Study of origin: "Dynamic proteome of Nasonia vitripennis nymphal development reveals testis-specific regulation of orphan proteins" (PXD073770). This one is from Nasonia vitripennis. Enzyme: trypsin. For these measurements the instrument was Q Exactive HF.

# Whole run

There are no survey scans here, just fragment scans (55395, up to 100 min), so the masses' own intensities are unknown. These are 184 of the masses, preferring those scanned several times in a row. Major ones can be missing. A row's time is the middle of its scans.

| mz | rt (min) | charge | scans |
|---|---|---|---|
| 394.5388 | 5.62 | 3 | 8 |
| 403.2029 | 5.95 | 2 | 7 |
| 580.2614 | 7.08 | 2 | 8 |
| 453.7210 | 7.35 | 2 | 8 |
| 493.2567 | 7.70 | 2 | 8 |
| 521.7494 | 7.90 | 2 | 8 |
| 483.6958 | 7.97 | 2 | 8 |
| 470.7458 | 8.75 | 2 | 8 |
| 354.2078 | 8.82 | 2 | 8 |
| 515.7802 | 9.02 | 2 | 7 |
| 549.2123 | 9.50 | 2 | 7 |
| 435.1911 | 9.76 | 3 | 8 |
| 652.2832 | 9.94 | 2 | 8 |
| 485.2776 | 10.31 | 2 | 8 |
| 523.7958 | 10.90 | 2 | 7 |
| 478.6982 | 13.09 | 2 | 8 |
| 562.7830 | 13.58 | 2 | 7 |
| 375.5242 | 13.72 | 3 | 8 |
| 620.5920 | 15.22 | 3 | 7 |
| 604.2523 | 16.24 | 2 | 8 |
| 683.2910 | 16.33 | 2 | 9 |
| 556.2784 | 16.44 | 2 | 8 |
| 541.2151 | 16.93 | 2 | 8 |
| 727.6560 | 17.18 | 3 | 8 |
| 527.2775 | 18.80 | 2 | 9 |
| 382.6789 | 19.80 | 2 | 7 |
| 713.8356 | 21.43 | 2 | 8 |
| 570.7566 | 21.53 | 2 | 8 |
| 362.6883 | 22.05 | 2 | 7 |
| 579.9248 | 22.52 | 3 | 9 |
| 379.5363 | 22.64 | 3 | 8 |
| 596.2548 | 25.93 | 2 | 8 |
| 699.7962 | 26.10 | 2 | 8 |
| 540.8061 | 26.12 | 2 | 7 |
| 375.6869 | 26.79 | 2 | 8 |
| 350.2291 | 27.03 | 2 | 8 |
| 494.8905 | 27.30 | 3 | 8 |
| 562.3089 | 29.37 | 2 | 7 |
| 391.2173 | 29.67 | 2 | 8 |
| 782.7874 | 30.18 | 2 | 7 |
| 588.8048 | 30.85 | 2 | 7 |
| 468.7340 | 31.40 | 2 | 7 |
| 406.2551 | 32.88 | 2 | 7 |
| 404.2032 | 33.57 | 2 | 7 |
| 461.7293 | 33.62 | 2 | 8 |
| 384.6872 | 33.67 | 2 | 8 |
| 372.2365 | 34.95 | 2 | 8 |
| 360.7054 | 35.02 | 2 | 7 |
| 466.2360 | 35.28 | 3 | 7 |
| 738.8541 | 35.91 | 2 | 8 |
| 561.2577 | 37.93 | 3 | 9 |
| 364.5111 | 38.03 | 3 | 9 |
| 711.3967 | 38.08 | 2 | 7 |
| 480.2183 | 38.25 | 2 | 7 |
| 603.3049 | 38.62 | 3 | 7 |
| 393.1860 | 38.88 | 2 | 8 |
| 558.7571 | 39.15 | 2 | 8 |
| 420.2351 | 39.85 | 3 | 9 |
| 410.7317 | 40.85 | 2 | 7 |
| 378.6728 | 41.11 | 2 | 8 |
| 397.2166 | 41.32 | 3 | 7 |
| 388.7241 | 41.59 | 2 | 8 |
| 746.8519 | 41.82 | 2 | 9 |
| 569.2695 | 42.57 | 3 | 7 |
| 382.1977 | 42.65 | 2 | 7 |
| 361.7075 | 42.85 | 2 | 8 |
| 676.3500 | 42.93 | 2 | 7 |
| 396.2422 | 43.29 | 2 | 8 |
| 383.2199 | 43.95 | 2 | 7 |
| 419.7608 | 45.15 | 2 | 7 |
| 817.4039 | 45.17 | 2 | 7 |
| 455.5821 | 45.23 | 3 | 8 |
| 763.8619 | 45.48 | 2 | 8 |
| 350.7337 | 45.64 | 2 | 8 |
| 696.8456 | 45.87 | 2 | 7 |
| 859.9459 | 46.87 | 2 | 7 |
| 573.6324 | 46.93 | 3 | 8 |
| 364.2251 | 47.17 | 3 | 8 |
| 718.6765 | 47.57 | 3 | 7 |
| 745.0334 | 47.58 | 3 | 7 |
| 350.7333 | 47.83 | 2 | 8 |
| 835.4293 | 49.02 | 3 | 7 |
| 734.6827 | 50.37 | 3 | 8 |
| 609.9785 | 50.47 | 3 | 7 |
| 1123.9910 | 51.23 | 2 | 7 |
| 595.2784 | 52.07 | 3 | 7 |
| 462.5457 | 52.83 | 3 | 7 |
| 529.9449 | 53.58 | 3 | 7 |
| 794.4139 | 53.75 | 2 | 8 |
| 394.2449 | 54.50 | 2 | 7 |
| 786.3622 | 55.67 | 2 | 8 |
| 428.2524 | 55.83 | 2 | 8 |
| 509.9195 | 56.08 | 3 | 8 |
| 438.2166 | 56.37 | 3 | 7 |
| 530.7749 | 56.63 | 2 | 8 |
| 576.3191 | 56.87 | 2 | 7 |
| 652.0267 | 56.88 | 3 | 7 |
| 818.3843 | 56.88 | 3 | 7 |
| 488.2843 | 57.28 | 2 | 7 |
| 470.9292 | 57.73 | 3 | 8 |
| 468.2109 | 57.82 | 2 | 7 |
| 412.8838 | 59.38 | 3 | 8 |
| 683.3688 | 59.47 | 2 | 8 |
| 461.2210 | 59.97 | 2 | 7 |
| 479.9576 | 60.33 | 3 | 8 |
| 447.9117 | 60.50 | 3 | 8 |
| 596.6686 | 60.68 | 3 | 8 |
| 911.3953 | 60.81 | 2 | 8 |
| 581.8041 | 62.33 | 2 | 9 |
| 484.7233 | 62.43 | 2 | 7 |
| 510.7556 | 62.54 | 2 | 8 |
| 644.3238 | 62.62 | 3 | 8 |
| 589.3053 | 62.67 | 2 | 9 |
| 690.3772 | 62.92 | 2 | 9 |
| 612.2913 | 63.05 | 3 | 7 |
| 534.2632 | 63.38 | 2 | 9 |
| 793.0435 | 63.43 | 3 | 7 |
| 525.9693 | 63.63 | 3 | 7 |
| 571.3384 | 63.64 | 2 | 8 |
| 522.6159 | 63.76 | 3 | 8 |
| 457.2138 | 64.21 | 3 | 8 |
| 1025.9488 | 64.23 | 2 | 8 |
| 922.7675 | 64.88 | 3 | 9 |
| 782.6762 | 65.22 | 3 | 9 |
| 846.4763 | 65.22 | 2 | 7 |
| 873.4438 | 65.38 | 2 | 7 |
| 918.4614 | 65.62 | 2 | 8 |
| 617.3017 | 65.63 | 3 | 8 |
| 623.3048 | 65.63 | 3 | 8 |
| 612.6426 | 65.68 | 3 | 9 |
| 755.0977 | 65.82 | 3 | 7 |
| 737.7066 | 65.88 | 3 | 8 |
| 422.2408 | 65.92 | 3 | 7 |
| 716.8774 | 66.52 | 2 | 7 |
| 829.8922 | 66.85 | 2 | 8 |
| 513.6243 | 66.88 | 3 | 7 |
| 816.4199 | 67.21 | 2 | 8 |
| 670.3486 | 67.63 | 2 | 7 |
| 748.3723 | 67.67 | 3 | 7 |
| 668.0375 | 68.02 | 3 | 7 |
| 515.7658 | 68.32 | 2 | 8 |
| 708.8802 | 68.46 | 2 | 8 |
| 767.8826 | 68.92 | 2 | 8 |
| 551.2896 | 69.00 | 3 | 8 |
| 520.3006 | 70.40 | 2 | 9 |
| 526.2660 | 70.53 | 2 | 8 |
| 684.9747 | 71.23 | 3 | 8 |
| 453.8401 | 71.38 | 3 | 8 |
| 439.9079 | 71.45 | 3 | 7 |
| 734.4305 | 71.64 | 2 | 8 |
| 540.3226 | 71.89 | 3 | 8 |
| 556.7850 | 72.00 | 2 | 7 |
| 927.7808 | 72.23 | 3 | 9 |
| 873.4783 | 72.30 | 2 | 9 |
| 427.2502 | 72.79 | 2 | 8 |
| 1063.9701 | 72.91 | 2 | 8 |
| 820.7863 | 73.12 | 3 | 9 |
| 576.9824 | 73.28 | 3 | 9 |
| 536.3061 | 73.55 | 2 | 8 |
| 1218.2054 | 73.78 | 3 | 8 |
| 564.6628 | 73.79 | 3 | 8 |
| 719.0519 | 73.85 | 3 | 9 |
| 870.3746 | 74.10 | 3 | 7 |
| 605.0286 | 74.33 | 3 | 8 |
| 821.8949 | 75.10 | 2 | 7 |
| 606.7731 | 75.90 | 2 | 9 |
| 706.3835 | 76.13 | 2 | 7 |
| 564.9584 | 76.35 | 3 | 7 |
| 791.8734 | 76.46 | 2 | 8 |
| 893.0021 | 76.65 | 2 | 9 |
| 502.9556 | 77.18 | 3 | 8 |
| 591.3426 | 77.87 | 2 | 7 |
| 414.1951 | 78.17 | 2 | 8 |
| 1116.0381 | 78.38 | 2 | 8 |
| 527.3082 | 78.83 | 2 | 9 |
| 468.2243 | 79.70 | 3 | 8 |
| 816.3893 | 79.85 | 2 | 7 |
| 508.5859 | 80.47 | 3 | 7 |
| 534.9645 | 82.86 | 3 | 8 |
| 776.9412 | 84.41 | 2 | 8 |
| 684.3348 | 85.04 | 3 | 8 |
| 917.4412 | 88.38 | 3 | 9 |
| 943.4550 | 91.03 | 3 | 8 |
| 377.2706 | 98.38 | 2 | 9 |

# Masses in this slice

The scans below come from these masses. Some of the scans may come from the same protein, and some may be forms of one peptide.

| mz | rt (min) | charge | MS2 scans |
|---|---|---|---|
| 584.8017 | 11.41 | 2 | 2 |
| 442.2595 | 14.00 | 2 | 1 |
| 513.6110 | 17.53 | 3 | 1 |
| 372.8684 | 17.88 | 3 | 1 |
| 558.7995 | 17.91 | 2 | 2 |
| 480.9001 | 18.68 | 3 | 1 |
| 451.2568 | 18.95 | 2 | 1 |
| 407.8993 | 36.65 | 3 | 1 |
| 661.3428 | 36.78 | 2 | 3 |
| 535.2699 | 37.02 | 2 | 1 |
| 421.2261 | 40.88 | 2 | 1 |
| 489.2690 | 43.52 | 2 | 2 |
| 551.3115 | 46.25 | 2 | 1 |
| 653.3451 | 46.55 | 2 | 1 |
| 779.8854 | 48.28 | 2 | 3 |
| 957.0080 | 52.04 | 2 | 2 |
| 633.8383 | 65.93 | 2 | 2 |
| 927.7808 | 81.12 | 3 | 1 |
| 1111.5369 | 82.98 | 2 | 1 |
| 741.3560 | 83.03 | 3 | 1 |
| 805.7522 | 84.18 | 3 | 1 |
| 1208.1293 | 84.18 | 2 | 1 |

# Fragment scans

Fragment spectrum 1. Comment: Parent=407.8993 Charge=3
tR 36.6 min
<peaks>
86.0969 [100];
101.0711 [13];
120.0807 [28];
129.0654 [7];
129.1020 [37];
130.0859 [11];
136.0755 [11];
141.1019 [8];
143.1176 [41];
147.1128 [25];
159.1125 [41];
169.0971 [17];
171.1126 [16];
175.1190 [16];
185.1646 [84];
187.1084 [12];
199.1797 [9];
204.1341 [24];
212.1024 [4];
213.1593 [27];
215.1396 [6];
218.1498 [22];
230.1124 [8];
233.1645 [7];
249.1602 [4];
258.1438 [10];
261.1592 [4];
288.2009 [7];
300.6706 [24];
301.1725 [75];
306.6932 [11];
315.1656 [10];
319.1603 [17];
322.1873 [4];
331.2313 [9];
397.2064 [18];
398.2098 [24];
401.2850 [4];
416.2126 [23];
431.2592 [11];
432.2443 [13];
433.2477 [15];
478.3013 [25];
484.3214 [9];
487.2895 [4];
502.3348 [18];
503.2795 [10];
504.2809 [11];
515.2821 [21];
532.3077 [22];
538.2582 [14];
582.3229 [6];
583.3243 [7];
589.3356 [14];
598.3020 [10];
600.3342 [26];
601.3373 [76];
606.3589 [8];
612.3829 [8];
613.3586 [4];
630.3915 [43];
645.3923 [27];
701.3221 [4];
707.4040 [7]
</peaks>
Top candidate: KETGVTQFLAK
Confidence: 0.99
From: Tripeptidyl-peptidase 2 (100122357, A0A7M7IQV3)
Peak identities:
86.10: Imm-L/I
129.10: y1-H2O
120.08: Imm-F
147.11: y1
478.30: y4
398.21: b4-H2O
416.21: b4
218.15: y2
515.28: b5
589.34: y5-NH3
432.24: y8^2
101.07: Imm-Q
130.09: y1-NH3
258.14: b2
331.23: y3
606.36: y5
707.40: y6
322.19: y9^3
487.29: a5

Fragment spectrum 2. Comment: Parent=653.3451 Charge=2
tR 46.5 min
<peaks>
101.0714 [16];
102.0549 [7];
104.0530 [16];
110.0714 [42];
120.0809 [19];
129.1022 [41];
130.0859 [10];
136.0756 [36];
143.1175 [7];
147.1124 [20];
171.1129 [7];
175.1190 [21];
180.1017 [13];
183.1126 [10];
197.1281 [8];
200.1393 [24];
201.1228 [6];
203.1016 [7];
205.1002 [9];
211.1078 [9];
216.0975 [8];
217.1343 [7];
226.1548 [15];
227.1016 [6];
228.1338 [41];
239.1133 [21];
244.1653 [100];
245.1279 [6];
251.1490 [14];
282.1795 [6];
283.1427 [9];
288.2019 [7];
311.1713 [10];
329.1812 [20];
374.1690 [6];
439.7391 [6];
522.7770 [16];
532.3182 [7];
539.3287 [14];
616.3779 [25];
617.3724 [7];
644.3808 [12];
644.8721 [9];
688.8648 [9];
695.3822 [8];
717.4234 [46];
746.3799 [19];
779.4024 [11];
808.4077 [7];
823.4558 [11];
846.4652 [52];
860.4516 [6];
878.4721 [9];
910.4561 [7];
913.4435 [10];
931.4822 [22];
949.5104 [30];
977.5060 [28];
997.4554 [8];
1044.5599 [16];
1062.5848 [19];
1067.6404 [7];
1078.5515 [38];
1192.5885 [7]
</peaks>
Top candidate: INTMETGSAIIR
Confidence: 0.99
From: Tripeptidyl-peptidase 2 (100122357, A0A7M7IQV3)
Peak identities:
846.47: y8
717.42: y7
228.13: b2
1078.55: y10
977.51: y9
616.38: y6
200.14: a2
175.12: y1
329.18: b3
104.05: Imm-M
311.17: b3-H2O
211.11: b2-NH3
216.10: internal GSA
288.20: y2
102.05: Imm-E
1192.59: y11
Probable co-eluting peptide: HTIQEGLVAIPK/2 at m/z 653.38, with y1 147.11, b2 239.11, y2 244.17, b7 779.40, b8 878.47, b9 949.51, b10 1062.58, y10 1067.64

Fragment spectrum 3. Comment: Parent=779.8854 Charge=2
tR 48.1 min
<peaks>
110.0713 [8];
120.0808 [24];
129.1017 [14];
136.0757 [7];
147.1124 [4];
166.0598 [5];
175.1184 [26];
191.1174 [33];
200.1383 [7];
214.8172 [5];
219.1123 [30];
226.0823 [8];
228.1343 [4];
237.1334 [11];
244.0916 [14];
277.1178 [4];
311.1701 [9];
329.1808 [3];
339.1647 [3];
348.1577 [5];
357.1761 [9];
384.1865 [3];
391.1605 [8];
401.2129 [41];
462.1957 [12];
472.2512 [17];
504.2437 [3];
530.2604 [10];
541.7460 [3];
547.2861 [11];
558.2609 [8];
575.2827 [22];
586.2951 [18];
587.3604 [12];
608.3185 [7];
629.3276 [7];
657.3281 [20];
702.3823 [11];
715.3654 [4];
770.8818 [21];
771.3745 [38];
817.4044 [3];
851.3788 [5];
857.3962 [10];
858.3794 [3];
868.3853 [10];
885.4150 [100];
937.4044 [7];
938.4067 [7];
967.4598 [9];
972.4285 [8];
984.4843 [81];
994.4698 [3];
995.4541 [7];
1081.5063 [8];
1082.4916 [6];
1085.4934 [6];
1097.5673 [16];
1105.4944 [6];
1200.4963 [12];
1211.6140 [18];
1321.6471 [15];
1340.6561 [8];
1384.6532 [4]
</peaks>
Top candidate: AFENLVNNANAPER
Confidence: 0.99
From: Tripeptidyl-peptidase 2 (100122357, A0A7M7IQV3)
Peak identities:
885.42: y8
984.48: y9
401.21: y3
771.37: y7
191.12: a2
219.11: b2
175.12: y1
120.08: Imm-F
575.28: b5
770.88: p-H2O^2
657.33: y6
586.30: y5
1211.61: y11
472.25: y4
1097.57: y10
244.09: internal EN
462.20: b4
547.29: a5
868.39: y8-NH3
967.46: y9-NH3
357.18: internal ENL
558.26: b5-NH3
1340.66: y12
391.16: internal FEN
226.08: internal EN-H2O
200.14: internal NL-CO
348.16: b3
228.13: internal NL
277.12: internal FE
1384.65: b13
339.16: internal ENL-H2O
504.24: internal FENL
384.19: y3-NH3

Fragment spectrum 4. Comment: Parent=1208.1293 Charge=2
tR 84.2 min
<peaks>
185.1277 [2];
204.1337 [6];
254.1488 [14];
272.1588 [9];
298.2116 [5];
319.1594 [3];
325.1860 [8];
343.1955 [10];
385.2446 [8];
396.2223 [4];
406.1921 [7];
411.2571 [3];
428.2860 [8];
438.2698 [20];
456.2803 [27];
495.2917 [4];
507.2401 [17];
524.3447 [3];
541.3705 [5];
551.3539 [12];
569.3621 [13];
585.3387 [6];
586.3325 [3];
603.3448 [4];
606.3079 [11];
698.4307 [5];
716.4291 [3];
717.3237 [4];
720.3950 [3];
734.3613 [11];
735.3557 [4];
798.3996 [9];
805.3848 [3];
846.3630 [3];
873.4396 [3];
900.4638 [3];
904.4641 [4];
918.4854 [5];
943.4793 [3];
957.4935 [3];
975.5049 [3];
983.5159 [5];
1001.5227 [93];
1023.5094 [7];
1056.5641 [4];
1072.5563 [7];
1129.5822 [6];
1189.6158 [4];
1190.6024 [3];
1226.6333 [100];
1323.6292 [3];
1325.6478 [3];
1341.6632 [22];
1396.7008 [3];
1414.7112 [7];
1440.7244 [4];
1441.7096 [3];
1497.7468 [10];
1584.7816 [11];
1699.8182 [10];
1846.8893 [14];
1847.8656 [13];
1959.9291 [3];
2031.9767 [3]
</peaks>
Top candidate: GTIIAIFDSGVDPGAPGLQVTSDGK
Confidence: 0.99
From: Tripeptidyl-peptidase 2 (100122357, A0A7M7IQV3)
Peak identities:
1226.63: y13
1001.52: y10
456.28: b5
1341.66: y14
438.27: b5-H2O
507.24: y5
254.15: b3-H2O
1846.89: y19
569.36: b6
551.35: b6-H2O
606.31: y6
734.36: y7
1584.78: y17
1497.75: y16
1699.82: y18
272.16: b3
385.24: b4
428.29: a5
1072.56: y11
406.19: y4
1414.71: b15
1129.58: y12
204.13: y2
983.52: y10-H2O
541.37: a6
918.49: b9
298.21: internal IIA
698.43: b7-H2O
495.29: internal PGLQV
1440.72: y15
1189.62: b12
1056.56: b11-H2O
904.46: y9
396.22: internal PGLQ
957.49: b10-H2O
1959.93: y20
975.50: b10
319.16: y3
1323.63: y14-H2O
716.43: b7
1396.70: b15-H2O
1325.65: b14-H2O
185.13: internal IA

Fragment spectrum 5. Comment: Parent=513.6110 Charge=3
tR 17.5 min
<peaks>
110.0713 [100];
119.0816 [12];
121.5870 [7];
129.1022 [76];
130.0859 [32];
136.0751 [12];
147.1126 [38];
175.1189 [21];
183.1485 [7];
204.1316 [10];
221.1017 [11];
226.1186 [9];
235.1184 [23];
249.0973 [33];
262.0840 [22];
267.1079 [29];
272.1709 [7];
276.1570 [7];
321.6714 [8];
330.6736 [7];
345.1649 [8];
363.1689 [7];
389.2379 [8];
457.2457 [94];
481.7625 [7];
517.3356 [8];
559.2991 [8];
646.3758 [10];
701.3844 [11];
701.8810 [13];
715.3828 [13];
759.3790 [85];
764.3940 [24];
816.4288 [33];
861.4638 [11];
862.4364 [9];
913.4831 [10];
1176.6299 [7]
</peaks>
Top candidate: HPQLTTSQEKLEK
Confidence: 0.99
From: Tripeptidyl-peptidase 2 (100122357, A0A7M7IQV3)
Peak identities:
110.07: Imm-H
129.10: y1-H2O
147.11: y1
130.09: y1-NH3
235.12: b2
701.88: y12^2+i
861.46: y7
701.38: y12^2
646.38: y5
559.30: b5-H2O
517.34: y4
345.16: b3-H2O
389.24: y3
1176.63: y10
481.76: y8^2
330.67: b6-H2O^2
276.16: y2

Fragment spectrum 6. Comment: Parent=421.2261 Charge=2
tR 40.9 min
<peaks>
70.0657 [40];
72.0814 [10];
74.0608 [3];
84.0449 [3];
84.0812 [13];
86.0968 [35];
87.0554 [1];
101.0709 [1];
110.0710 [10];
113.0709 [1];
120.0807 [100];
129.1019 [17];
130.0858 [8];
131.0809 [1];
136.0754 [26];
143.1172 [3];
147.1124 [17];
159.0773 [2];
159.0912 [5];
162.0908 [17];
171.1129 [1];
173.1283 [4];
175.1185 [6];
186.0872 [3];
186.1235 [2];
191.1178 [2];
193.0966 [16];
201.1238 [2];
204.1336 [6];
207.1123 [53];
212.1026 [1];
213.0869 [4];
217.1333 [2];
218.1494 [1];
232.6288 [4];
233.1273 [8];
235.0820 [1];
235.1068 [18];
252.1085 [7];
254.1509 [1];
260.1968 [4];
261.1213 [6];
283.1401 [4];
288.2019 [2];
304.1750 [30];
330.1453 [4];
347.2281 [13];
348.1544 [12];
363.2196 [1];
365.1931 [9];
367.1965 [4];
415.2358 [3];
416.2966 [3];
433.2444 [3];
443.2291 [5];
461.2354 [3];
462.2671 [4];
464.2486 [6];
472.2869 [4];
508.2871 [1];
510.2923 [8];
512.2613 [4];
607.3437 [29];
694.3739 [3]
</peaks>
Top candidate: FSPYSIK
Confidence: 0.99
From: Tripeptidyl-peptidase 2 (100122357, A0A7M7IQV3)
Peak identities:
120.08: Imm-F
207.11: a2
70.07: Imm-P
86.10: Imm-L/I
304.18: y5^2
607.34: y5
136.08: Imm-Y
235.11: b2
129.10: y1-H2O
147.11: y1
84.08: Imm-K-NH3
347.23: y3
348.15: internal SPY
130.09: y1-NH3
510.29: y4
233.13: internal PY-CO
261.12: internal PY
260.20: y2
173.13: internal SI-CO
330.15: internal SPY-H2O
461.24: internal PYSI
694.37: y6
201.12: internal SI
Probable co-eluting peptide: NHIFPDAPYGK/3 at m/z 420.21, with y2 204.13, b2 252.11, b3 365.19, y3 367.20, y4 464.25, b4 512.26

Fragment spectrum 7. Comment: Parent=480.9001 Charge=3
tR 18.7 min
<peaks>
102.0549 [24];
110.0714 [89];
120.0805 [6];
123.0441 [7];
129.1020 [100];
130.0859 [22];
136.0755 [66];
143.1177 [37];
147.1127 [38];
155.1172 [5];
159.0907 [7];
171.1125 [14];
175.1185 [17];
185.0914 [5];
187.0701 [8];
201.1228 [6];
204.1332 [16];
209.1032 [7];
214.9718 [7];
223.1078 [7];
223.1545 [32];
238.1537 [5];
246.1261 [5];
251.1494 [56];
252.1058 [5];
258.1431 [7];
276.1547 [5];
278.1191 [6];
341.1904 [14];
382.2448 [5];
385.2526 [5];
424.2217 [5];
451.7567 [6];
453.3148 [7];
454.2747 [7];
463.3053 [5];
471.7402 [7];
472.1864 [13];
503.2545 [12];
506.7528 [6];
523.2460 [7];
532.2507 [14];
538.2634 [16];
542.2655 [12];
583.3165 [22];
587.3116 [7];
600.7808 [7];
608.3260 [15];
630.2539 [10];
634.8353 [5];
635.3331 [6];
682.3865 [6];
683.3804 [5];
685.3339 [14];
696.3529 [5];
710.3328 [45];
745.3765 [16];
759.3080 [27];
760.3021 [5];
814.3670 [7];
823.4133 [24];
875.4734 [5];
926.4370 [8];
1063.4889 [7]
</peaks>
Top candidate: HNGYTGEVELHGK
Confidence: 0.99
From: gamma-glutamylcyclotransferase (A0A7M7H2U7)
Peak identities:
129.10: y1-H2O
110.07: Imm-H
136.08: Imm-Y
147.11: y1
759.31: b7
102.05: Imm-E
130.09: y1-NH3
583.32: y5
204.13: y2
341.19: y3
472.19: b4
630.25: b6
454.27: y4
278.12: b5-H2O^2
682.39: y6
252.11: b2

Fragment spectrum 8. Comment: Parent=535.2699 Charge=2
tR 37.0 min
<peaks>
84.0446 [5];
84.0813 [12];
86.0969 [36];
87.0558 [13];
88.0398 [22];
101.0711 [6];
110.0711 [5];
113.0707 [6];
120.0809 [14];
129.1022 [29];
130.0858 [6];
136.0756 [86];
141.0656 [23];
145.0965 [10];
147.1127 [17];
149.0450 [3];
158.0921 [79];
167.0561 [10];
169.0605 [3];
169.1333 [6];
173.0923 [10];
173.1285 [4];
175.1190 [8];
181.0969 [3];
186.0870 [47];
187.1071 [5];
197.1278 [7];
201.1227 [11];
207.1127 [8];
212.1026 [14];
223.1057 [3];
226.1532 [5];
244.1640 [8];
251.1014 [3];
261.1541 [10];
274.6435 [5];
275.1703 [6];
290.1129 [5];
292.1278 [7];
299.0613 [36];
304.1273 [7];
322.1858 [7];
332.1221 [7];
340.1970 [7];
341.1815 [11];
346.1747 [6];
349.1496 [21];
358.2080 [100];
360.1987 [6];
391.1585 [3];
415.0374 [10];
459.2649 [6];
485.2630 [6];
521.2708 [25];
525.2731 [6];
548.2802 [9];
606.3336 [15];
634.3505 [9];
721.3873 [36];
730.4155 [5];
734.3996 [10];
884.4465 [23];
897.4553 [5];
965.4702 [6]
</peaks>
Top candidate: NAYSLYPNK
Confidence: 0.99
From: Tripeptidyl-peptidase 2 (100122357, A0A7M7IQV3)
Peak identities:
358.21: y3
136.08: Imm-Y
158.09: a2
186.09: b2
86.10: Imm-L/I
721.39: y6
129.10: y1-H2O
521.27: y4
884.45: y7
349.15: b3
147.11: y1
212.10: internal PN
87.06: a1
84.08: Imm-K-NH3
341.18: y3-NH3
201.12: internal SL
261.15: y2
634.35: y5
332.12: b3-NH3
340.20: y3-H2O
130.09: y1-NH3
173.13: internal SL-CO
169.06: b2-NH3
251.10: internal YS
223.11: internal YS-CO

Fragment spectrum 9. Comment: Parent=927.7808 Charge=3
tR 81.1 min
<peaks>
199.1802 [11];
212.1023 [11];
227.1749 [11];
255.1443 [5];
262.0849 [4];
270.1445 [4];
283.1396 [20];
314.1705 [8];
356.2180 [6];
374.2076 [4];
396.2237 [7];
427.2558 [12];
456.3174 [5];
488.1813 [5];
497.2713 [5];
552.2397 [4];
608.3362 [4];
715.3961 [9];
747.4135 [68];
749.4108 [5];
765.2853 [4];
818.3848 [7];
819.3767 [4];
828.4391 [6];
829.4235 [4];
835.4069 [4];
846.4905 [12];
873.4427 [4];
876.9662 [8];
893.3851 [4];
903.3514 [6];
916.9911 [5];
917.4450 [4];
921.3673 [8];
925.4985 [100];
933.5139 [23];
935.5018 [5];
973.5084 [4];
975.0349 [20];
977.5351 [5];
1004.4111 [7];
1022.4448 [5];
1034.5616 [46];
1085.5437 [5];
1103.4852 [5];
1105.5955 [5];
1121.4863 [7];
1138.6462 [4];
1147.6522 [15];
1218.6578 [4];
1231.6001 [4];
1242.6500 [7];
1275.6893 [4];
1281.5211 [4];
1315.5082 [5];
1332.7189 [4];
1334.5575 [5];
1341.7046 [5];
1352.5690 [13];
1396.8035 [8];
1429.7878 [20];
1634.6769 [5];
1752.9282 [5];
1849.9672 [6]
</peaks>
Top candidate: GPM[Oxidation]ADGGYGVTVC[Carbamidomethyl]APGGAITSVPNFTLR
Confidence: 0.99
From: Tripeptidyl-peptidase 2 (100122357, A0A7M7IQV3)
Peak identities:
747.41: y6
1034.56: y9
933.51: y8
1429.79: y14
283.14: internal APGG
1147.65: y10
1352.57: b14
846.49: y7
212.10: internal PN
715.40: y14^2
921.37: b10
1004.41: b11-H2O
396.22: internal PGGAI
1121.49: b12
903.35: b10-H2O
1634.68: b18
1334.56: b14-H2O
488.18: b5
1022.44: b11
497.27: internal PGGAIT
1103.49: b12-H2O
765.29: b8
1332.72: y13
1281.52: b13
893.39: a10
374.21: y6^2
1231.60: y25-H2O^2
1275.69: y12
Probable co-eluting peptide: AFENM[Oxidation]LIVPPGSGIVHQVNLEYLAR/3 at m/z 928.49, with y8 977.54, y9 1105.60, y10 1242.65, y16 1752.93

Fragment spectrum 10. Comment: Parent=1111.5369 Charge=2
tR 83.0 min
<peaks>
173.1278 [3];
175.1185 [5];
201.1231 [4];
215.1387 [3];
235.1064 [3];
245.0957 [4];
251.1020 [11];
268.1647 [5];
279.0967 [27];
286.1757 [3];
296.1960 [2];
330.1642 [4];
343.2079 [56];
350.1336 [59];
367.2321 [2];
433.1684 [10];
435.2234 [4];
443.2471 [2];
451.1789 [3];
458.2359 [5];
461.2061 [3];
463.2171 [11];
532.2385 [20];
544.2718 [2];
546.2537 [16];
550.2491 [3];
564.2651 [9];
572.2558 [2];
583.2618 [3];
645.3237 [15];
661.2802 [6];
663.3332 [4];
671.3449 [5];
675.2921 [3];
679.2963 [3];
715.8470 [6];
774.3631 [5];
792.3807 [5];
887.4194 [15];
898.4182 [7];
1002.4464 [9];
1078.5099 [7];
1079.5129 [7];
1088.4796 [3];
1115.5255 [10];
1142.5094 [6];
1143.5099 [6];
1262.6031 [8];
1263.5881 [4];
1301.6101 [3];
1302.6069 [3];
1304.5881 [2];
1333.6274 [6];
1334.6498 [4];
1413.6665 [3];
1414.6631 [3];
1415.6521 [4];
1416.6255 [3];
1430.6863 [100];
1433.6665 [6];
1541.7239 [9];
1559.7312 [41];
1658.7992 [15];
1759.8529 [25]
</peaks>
Top candidate: DYAITVEPAFLDSENVDPAR
Confidence: 0.99
From: Tripeptidyl-peptidase 2 (100122357, A0A7M7IQV3)
Peak identities:
1430.69: y13
350.13: b3
343.21: y3
1559.73: y14
279.10: b2
1759.85: y16
546.25: b5-H2O
887.42: y8
645.32: b6-H2O
1658.80: y15
463.22: b4
251.10: a2
1115.53: y10
564.27: b5
1541.72: y14-H2O
1002.45: y9
1262.60: y11
715.85: y13^2
1333.63: y12
458.24: y4
175.12: y1
671.34: y6
268.16: internal AIT-H2O
774.36: b7-H2O
792.38: b7
435.22: a4
330.16: internal TVE
201.12: internal TV
663.33: b6
215.14: internal IT
286.18: internal AIT
1414.66: y13-NH3+i
173.13: internal TV-CO
1413.67: y13-NH3
235.11: internal YA
443.25: internal ITVE
544.27: internal PAFLD

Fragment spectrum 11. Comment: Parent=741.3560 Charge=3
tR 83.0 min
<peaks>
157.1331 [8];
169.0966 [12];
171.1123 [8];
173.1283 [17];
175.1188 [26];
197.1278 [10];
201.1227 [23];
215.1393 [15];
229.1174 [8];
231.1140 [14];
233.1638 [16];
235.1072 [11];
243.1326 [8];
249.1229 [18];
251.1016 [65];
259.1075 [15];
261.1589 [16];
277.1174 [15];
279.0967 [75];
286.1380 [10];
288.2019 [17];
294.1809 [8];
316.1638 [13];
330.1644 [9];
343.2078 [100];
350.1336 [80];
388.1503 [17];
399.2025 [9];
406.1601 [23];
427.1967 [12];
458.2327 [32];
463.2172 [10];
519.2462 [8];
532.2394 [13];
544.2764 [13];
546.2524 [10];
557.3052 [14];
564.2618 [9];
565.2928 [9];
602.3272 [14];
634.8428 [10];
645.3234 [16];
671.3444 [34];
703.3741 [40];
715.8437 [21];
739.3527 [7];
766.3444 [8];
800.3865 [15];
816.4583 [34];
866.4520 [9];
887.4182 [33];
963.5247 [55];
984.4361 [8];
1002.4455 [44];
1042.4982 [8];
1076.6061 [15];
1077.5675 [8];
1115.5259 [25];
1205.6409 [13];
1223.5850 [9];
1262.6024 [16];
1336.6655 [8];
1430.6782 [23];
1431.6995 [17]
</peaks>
The same neutral mass as scan 10, at another charge and at about the same time. Shared peaks include scan 10's y4, y6, y8, y9, y10, y11, y13 and y13^2.
Top candidate: DYAITVEPAFLDSENVDPAR
Confidence: 0.99
From: Tripeptidyl-peptidase 2 (100122357, A0A7M7IQV3)
Peak identities:
343.21: y3
350.13: b3
279.10: b2
251.10: a2
1002.45: y9
671.34: y6
887.42: y8
458.23: y4
175.12: y1
1115.53: y10
201.12: internal TV
1430.68: y13
715.84: y13^2
173.13: internal TV-CO
233.16: internal FL-CO
1262.60: y11
645.32: b6-H2O
261.16: internal FL
215.14: internal IT
800.39: y7
557.31: y5
316.16: internal PAF
544.28: internal PAFLD
169.10: internal PA
235.11: internal YA
463.22: b4
197.13: internal IT-H2O
546.25: b5-H2O
564.26: b5
330.16: internal TVE
229.12: internal VE
984.44: y9-H2O

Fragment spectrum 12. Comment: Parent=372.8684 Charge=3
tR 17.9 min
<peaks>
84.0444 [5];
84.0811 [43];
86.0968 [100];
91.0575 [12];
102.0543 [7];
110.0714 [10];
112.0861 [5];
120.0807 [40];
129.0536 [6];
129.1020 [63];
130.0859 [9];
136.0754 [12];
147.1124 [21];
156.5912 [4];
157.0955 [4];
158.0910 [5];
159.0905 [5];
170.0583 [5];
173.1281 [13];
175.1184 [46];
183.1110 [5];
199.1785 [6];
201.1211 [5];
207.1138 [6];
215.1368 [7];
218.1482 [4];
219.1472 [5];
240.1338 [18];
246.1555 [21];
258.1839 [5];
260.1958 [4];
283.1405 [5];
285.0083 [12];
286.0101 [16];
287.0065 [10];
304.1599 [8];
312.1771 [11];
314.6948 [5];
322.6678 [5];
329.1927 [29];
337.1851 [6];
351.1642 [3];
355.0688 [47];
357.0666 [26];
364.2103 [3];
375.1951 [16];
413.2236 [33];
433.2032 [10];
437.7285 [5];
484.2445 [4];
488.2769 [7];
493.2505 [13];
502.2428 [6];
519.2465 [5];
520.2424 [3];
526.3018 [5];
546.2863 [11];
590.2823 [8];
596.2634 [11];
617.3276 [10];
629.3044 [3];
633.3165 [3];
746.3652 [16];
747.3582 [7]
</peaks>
Top candidate: LEKEELEAR
Confidence: 0.99
From: Tripeptidyl-peptidase 2 (100122357, A0A7M7IQV3)
Peak identities:
86.10: Imm-L/I
175.12: y1
84.08: Imm-K-NH3
246.16: y2
746.37: y6
375.20: y3
493.25: y8-H2O^2
617.33: y5
488.28: y4
102.05: Imm-E
215.14: a2
437.73: y7^2
84.04: Imm-E-H2O
112.09: Imm-R-NH3
158.09: y1-NH3
629.30: b5

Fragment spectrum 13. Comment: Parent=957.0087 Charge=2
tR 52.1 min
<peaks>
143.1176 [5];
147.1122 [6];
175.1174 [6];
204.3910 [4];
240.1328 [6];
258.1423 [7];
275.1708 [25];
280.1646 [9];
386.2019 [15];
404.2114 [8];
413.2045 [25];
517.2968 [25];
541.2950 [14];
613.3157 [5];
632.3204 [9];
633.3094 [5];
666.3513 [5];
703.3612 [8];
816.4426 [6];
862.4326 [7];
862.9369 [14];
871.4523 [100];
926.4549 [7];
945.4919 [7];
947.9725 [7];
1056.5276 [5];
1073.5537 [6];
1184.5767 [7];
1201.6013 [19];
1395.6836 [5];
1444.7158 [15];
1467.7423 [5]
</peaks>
Top candidate: unidentified

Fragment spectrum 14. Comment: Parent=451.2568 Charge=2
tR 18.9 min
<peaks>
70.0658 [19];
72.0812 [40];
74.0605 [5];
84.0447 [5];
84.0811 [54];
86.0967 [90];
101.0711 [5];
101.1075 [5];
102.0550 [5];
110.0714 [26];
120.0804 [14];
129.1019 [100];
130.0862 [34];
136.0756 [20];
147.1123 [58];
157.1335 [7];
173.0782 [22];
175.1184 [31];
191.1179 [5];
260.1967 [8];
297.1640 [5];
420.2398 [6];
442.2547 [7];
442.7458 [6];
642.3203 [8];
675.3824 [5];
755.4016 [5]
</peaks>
Top candidate: no peptide assigned

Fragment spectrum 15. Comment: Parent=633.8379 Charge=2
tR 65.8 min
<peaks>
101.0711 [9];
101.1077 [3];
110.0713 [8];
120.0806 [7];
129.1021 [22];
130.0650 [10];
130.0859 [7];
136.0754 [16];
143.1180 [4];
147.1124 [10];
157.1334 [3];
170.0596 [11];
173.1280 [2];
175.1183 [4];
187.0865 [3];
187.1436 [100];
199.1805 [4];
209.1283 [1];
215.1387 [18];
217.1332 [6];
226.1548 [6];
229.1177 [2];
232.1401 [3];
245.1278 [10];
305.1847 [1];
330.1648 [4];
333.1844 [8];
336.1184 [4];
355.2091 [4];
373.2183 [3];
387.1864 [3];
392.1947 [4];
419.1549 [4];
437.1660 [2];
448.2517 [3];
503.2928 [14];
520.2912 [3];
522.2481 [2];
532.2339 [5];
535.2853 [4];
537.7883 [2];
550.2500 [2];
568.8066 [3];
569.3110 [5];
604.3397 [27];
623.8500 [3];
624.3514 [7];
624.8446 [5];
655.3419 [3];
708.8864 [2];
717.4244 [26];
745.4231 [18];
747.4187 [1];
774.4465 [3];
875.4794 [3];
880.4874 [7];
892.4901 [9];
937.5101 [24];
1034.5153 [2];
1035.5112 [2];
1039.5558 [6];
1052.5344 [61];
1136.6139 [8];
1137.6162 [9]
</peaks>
Top candidate: TIDGYLTGITGR
Confidence: 0.99
From: Tripeptidyl-peptidase 2 (100122357, A0A7M7IQV3)
Peak identities:
187.14: a2
1052.53: y10
604.34: y6
717.42: y7
937.51: y9
215.14: b2
136.08: Imm-Y
503.29: y5
333.18: y3
880.49: y8
532.23: b5-H2O
336.12: internal DGY
175.12: y1
330.16: b3
387.19: b4
232.14: y2
550.25: b5
1035.51: y10-NH3
1034.52: y10-H2O
229.12: internal ID
Probable co-eluting peptide: KPFFPLSGPFK/2 at m/z 632.86, with y1 147.11, b2 226.15, y4 448.25, b4 520.29, y5 535.29, y7 745.42, y8 892.49, y9 1039.56, y10 1136.61

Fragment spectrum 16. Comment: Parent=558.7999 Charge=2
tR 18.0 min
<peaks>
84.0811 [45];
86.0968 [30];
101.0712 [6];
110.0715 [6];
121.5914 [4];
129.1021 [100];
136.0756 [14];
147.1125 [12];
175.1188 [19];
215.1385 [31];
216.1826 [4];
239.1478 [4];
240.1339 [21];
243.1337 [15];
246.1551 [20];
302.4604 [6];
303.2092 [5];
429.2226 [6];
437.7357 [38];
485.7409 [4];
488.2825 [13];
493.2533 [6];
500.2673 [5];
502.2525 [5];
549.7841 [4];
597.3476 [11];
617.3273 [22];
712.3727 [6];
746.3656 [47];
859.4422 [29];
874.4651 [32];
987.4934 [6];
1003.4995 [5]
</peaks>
Same neutral mass as scan 12, in a different charge state and at about the same time. Shared peaks include scan 12's y1, y2, y4, y5, y6 and y7^2.
Top candidate: LEKEELEAR
Confidence: 0.95
From: Tripeptidyl-peptidase 2 (100122357, A0A7M7IQV3)
Peak identities:
746.37: y6
84.08: Imm-K-NH3
437.74: y7^2
874.47: y7
215.14: a2
86.10: Imm-L/I
617.33: y5
246.16: y2
175.12: y1
243.13: b2
488.28: y4
493.25: y8-H2O^2
429.22: y7-NH3^2
1003.50: y8
500.27: b4
502.25: y8^2
549.78: p-H2O^2

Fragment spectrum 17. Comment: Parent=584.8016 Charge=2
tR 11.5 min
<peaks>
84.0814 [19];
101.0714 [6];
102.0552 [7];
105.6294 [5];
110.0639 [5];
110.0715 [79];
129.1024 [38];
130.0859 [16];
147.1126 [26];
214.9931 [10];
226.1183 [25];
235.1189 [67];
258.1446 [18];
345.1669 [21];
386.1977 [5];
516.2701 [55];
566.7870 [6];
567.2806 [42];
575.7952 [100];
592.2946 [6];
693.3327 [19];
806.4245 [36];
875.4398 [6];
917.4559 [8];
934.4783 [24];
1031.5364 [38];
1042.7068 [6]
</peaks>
Relative to scan 5, the neutral mass is about 370.22 Da lighter. Shared peaks include that scan's b2 and y1. Moved by the same mass, divided by the ion's charge: scan 5's y10 to 806.42 (y7 here), y12^2 to 516.27 (y9^2 here).
Top candidate: HPQLTTSQEK
Confidence: 0.99
From: Tripeptidyl-peptidase 2 (100122357, A0A7M7IQV3)
Peak identities:
575.80: p-H2O^2
110.07: Imm-H
235.12: b2
516.27: y9^2
129.10: y1-H2O
1031.54: y9
806.42: y7
147.11: y1
226.12: internal PQ
934.48: y8
345.17: b3-H2O
693.33: y6
84.08: Imm-K-NH3
258.14: y2-H2O
130.09: y1-NH3
917.46: y8-NH3
102.06: Imm-E
101.07: Imm-Q
592.29: y5
875.44: b8-H2O
386.20: y3-H2O

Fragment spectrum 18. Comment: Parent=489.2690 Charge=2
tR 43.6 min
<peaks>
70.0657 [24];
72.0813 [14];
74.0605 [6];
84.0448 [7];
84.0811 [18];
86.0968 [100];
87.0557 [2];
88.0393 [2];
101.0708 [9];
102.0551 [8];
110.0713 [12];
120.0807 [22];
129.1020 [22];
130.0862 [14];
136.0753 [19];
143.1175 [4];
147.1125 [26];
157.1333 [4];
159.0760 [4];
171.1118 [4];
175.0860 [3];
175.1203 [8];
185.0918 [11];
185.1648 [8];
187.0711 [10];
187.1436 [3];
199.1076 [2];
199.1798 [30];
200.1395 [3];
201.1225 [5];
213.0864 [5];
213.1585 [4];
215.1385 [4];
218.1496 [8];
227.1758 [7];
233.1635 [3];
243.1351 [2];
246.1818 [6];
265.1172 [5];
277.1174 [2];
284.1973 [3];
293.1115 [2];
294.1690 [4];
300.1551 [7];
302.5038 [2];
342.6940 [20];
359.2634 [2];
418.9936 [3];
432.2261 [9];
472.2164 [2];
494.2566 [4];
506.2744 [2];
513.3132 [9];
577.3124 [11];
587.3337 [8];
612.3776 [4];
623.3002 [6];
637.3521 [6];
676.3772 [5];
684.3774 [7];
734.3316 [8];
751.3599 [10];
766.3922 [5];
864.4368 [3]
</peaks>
Top candidate: LLQEFEAK
Confidence: 0.99
From: Tripeptidyl-peptidase 2 (100122357, A0A7M7IQV3)
Peak identities:
86.10: Imm-L/I
199.18: a2
147.11: y1
120.08: Imm-F
129.10: y1-H2O
84.08: Imm-K-NH3
130.09: y1-NH3
751.36: y6
101.07: Imm-Q
218.15: y2
102.06: Imm-E
734.33: y6-NH3
84.04: Imm-E-H2O
227.18: b2
623.30: y5
201.12: y2-NH3
494.26: y4
200.14: y2-H2O
864.44: y7
277.12: internal EF

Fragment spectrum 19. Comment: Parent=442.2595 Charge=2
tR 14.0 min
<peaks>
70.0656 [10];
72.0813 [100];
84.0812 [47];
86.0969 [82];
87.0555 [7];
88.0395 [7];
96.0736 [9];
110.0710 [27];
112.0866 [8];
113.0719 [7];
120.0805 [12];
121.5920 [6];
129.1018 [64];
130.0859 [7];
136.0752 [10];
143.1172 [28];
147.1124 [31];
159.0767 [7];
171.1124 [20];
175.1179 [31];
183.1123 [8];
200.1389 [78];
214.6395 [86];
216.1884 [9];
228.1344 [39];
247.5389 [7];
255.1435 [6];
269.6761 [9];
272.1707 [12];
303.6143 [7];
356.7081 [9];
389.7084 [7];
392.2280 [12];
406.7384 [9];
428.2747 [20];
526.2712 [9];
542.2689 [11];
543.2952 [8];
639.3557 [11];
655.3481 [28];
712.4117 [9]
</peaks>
Top candidate: AGVIDRPR
Confidence: 0.99
From: Tripeptidyl-peptidase 2 (100122357, A0A7M7IQV3)
Peak identities:
72.08: Imm-V
86.10: Imm-L/I
200.14: a3
228.13: b3
175.12: y1
428.27: y3
272.17: y2
639.36: y5-NH3
70.07: Imm-P
406.74: y7^2
526.27: y4-NH3
112.09: Imm-R-NH3
543.30: y4
88.04: Imm-D
255.14: y2-NH3

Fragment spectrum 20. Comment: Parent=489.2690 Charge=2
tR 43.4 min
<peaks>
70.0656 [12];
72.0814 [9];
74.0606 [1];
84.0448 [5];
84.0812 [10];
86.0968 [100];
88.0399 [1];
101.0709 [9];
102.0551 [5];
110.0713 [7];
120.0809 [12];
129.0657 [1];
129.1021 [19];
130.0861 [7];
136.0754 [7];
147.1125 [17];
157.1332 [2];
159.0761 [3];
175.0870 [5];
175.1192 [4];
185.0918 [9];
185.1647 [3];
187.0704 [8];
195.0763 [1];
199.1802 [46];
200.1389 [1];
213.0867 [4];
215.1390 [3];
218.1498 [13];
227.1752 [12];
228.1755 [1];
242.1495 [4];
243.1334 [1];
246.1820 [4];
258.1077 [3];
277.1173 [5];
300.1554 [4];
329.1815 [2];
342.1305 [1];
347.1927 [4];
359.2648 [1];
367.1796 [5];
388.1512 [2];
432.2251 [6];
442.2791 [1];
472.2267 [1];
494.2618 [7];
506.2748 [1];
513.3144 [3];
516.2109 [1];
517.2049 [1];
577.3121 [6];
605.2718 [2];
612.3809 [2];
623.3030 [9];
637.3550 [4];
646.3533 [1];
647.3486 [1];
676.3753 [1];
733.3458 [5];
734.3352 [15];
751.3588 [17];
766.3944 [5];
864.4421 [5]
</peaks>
Same precursor as scan 18 and at about the same time. Shared peaks include that scan's b2, y1, y2, y4, y5, y6 and y7.
Top candidate: LLQEFEAK
Confidence: 0.99
From: Tripeptidyl-peptidase 2 (100122357, A0A7M7IQV3)
Peak identities:
86.10: Imm-L/I
199.18: a2
129.10: y1-H2O
751.36: y6
147.11: y1
734.34: y6-NH3
218.15: y2
120.08: Imm-F
227.18: b2
84.08: Imm-K-NH3
101.07: Imm-Q
623.30: y5
130.09: y1-NH3
494.26: y4
733.35: y6-H2O
367.18: y6-H2O^2
864.44: y7
102.06: Imm-E
277.12: internal EF
84.04: Imm-E-H2O
242.15: internal LQ
347.19: y3
258.11: internal QE
329.18: y3-H2O
200.14: y2-H2O

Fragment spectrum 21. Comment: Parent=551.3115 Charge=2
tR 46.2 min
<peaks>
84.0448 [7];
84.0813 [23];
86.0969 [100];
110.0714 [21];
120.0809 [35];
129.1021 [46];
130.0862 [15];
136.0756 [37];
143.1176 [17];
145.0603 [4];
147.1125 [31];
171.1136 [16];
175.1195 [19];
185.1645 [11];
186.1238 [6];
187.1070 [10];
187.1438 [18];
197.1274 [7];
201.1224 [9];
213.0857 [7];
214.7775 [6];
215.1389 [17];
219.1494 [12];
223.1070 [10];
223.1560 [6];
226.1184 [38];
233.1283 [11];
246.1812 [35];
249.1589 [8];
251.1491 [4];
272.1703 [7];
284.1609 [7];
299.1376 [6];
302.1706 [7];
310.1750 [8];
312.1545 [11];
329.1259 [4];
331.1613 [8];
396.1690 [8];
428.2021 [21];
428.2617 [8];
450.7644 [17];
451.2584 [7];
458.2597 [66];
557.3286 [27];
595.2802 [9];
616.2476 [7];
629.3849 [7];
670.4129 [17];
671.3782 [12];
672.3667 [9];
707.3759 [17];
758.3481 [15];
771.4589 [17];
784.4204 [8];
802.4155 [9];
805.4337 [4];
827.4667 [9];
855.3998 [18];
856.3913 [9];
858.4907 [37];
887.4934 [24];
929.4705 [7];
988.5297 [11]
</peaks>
Top candidate: GSVSTIVPDVK
Confidence: 0.99
From: gamma-glutamylcyclotransferase (A0A7M7H2U7)
Peak identities:
86.10: Imm-L/I
458.26: y4
129.10: y1-H2O
226.12: b3-H2O
858.49: y8
246.18: y2
147.11: y1
557.33: y5
84.08: Imm-K-NH3
670.41: y6
771.46: y7
130.09: y1-NH3
312.15: internal VPD
331.16: b4
284.16: internal STI-H2O
302.17: internal STI
145.06: b2

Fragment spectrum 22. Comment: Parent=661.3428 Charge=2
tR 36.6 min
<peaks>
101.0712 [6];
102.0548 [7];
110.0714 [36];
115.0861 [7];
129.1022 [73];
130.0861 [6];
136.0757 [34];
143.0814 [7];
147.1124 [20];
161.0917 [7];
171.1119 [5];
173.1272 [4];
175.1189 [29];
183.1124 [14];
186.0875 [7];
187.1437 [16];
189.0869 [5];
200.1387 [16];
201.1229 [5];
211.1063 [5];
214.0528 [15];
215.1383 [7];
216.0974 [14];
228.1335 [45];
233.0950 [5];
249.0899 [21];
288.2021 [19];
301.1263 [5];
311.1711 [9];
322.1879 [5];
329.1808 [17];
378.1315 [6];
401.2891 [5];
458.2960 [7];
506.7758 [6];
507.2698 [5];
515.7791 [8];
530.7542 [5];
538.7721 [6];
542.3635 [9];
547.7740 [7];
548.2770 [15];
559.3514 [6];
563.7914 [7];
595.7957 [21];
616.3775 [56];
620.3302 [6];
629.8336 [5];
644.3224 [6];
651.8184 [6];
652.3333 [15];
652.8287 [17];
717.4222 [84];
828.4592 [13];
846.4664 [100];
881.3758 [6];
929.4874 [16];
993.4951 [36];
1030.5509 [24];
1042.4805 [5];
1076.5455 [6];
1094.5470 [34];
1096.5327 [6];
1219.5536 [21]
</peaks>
Relative to scan 2, the neutral mass is about 16.00 Da heavier. Recurring here: scan 2's b2, b3, y1, y2, y6, y7 and y8. Shifted by that mass: that scan's y9 to 993.50, y10 to 1094.55.
Top candidate: INTM[Oxidation]ETGSAIIR
Confidence: 0.99
From: Tripeptidyl-peptidase 2 (100122357, A0A7M7IQV3)
Peak identities:
846.47: y8
717.42: y7
616.38: y6
228.13: b2
993.50: y9
1094.55: y10
175.12: y1
1030.55: y10-CH4SO
595.80: y11-H2O^2
249.09: internal TM[Oxidation]
288.20: y2
329.18: b3
652.83: p-NH3^2
200.14: a2
652.33: p-H2O^2
216.10: internal NT
828.46: y8-H2O
311.17: b3-H2O
515.78: y10-CH4SO^2
547.77: y10^2
102.05: Imm-E
538.77: y10-H2O^2
559.35: y5
378.13: internal TM[Oxidation]E
1076.55: y10-H2O
211.11: b2-NH3
401.29: y3

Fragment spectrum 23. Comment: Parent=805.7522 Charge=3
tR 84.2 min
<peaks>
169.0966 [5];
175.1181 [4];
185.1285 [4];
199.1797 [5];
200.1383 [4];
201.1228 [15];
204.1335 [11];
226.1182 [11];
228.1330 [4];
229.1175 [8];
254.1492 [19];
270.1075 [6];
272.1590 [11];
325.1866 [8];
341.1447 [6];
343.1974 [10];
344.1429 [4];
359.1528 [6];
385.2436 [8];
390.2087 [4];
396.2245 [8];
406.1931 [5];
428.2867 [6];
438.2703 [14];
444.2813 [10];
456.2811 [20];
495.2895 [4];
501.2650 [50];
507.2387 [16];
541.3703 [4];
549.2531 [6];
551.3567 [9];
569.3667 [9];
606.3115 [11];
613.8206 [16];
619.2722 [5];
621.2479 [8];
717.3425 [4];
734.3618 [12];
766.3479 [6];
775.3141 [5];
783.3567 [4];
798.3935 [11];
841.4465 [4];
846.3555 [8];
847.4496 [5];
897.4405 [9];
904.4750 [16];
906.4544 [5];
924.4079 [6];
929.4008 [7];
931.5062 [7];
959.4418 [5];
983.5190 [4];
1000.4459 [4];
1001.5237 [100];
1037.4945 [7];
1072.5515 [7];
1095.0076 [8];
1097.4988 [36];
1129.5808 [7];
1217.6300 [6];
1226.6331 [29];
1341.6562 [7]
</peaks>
The same neutral mass as scan 4, in a different charge state and at about the same time. Shared peaks include scan 4's y6, y7, y9, y10, y11, y12, y13 and y14.
Top candidate: GTIIAIFDSGVDPGAPGLQVTSDGK
Confidence: 0.99
From: Tripeptidyl-peptidase 2 (100122357, A0A7M7IQV3)
Peak identities:
1001.52: y10
501.27: y10^2
1226.63: y13
456.28: b5
254.15: b3-H2O
904.48: y9
613.82: y13^2
507.24: y5
201.12: internal VT
438.27: b5-H2O
734.36: y7
204.13: y2
606.31: y6
272.16: b3
226.12: internal PGA
551.36: b6-H2O
569.37: b6
396.22: internal PGLQ
385.24: b4
1129.58: y12
1072.55: y11
1341.66: y14
341.14: internal DPGA
359.15: internal DSGV
270.11: internal DPG
428.29: a5
406.19: y4
847.45: y8
169.10: internal AP
717.34: y7-NH3
541.37: a6
983.52: y10-H2O
185.13: internal IA
228.13: internal QV
200.14: internal QV-CO
495.29: internal PGLQV

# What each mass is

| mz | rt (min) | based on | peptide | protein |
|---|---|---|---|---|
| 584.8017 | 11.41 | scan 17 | HPQLTTSQEK | Tripeptidyl-peptidase 2 (A0A7M7IQV3) |
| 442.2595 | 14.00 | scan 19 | AGVIDRPR | Tripeptidyl-peptidase 2 (A0A7M7IQV3) |
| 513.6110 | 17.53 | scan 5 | HPQLTTSQEKLEK | Tripeptidyl-peptidase 2 (A0A7M7IQV3) |
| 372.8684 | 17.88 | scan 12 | LEKEELEAR | Tripeptidyl-peptidase 2 (A0A7M7IQV3) |
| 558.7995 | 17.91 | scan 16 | LEKEELEAR | Tripeptidyl-peptidase 2 (A0A7M7IQV3) |
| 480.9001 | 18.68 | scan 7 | HNGYTGEVELHGK | gamma-glutamylcyclotransferase (A0A7M7H2U7) |
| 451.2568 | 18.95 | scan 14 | not assigned | - |
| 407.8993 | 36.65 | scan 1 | KETGVTQFLAK | Tripeptidyl-peptidase 2 (A0A7M7IQV3) |
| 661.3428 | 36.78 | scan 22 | INTM[Oxidation]ETGSAIIR | Tripeptidyl-peptidase 2 (A0A7M7IQV3) |
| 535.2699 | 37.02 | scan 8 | NAYSLYPNK | Tripeptidyl-peptidase 2 (A0A7M7IQV3) |
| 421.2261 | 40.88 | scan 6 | FSPYSIK | Tripeptidyl-peptidase 2 (A0A7M7IQV3) |
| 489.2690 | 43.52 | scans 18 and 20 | LLQEFEAK | Tripeptidyl-peptidase 2 (A0A7M7IQV3) |
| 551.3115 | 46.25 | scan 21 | GSVSTIVPDVK | gamma-glutamylcyclotransferase (A0A7M7H2U7) |
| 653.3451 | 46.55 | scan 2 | INTMETGSAIIR | Tripeptidyl-peptidase 2 (A0A7M7IQV3) |
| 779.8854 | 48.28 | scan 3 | AFENLVNNANAPER | Tripeptidyl-peptidase 2 (A0A7M7IQV3) |
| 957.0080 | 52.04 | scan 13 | not assigned | - |
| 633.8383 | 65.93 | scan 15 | TIDGYLTGITGR | Tripeptidyl-peptidase 2 (A0A7M7IQV3) |
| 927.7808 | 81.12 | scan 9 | GPM[Oxidation]ADGGYGVTVC[Carbamidomethyl]APGGAITSVPNFTLR | Tripeptidyl-peptidase 2 (A0A7M7IQV3) |
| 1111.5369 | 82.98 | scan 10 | DYAITVEPAFLDSENVDPAR | Tripeptidyl-peptidase 2 (A0A7M7IQV3) |
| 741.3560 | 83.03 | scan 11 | DYAITVEPAFLDSENVDPAR | Tripeptidyl-peptidase 2 (A0A7M7IQV3) |
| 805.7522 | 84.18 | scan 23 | GTIIAIFDSGVDPGAPGLQVTSDGK | Tripeptidyl-peptidase 2 (A0A7M7IQV3) |
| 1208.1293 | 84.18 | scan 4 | GTIIAIFDSGVDPGAPGLQVTSDGK | Tripeptidyl-peptidase 2 (A0A7M7IQV3) |

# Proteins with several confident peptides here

- Scans 1, 2, 3, 4, 5, 6, 8, 9, 10, 11, 12, 15, 16, 17, 18, 19, 20, 22 and 23: 14 peptides of Tripeptidyl-peptidase 2 (100122357, A0A7M7IQV3). These scans cover residues 19-29, 37-61, 84-95, 116-124, 152-178, 302-313, 417-444, 477-483, 511-524 and 544-571 of its 1272 residues.
- Scans 7 and 21: 2 peptides of gamma-glutamylcyclotransferase (A0A7M7H2U7). These scans cover residues 91-101 and 201-213 of its 215 residues.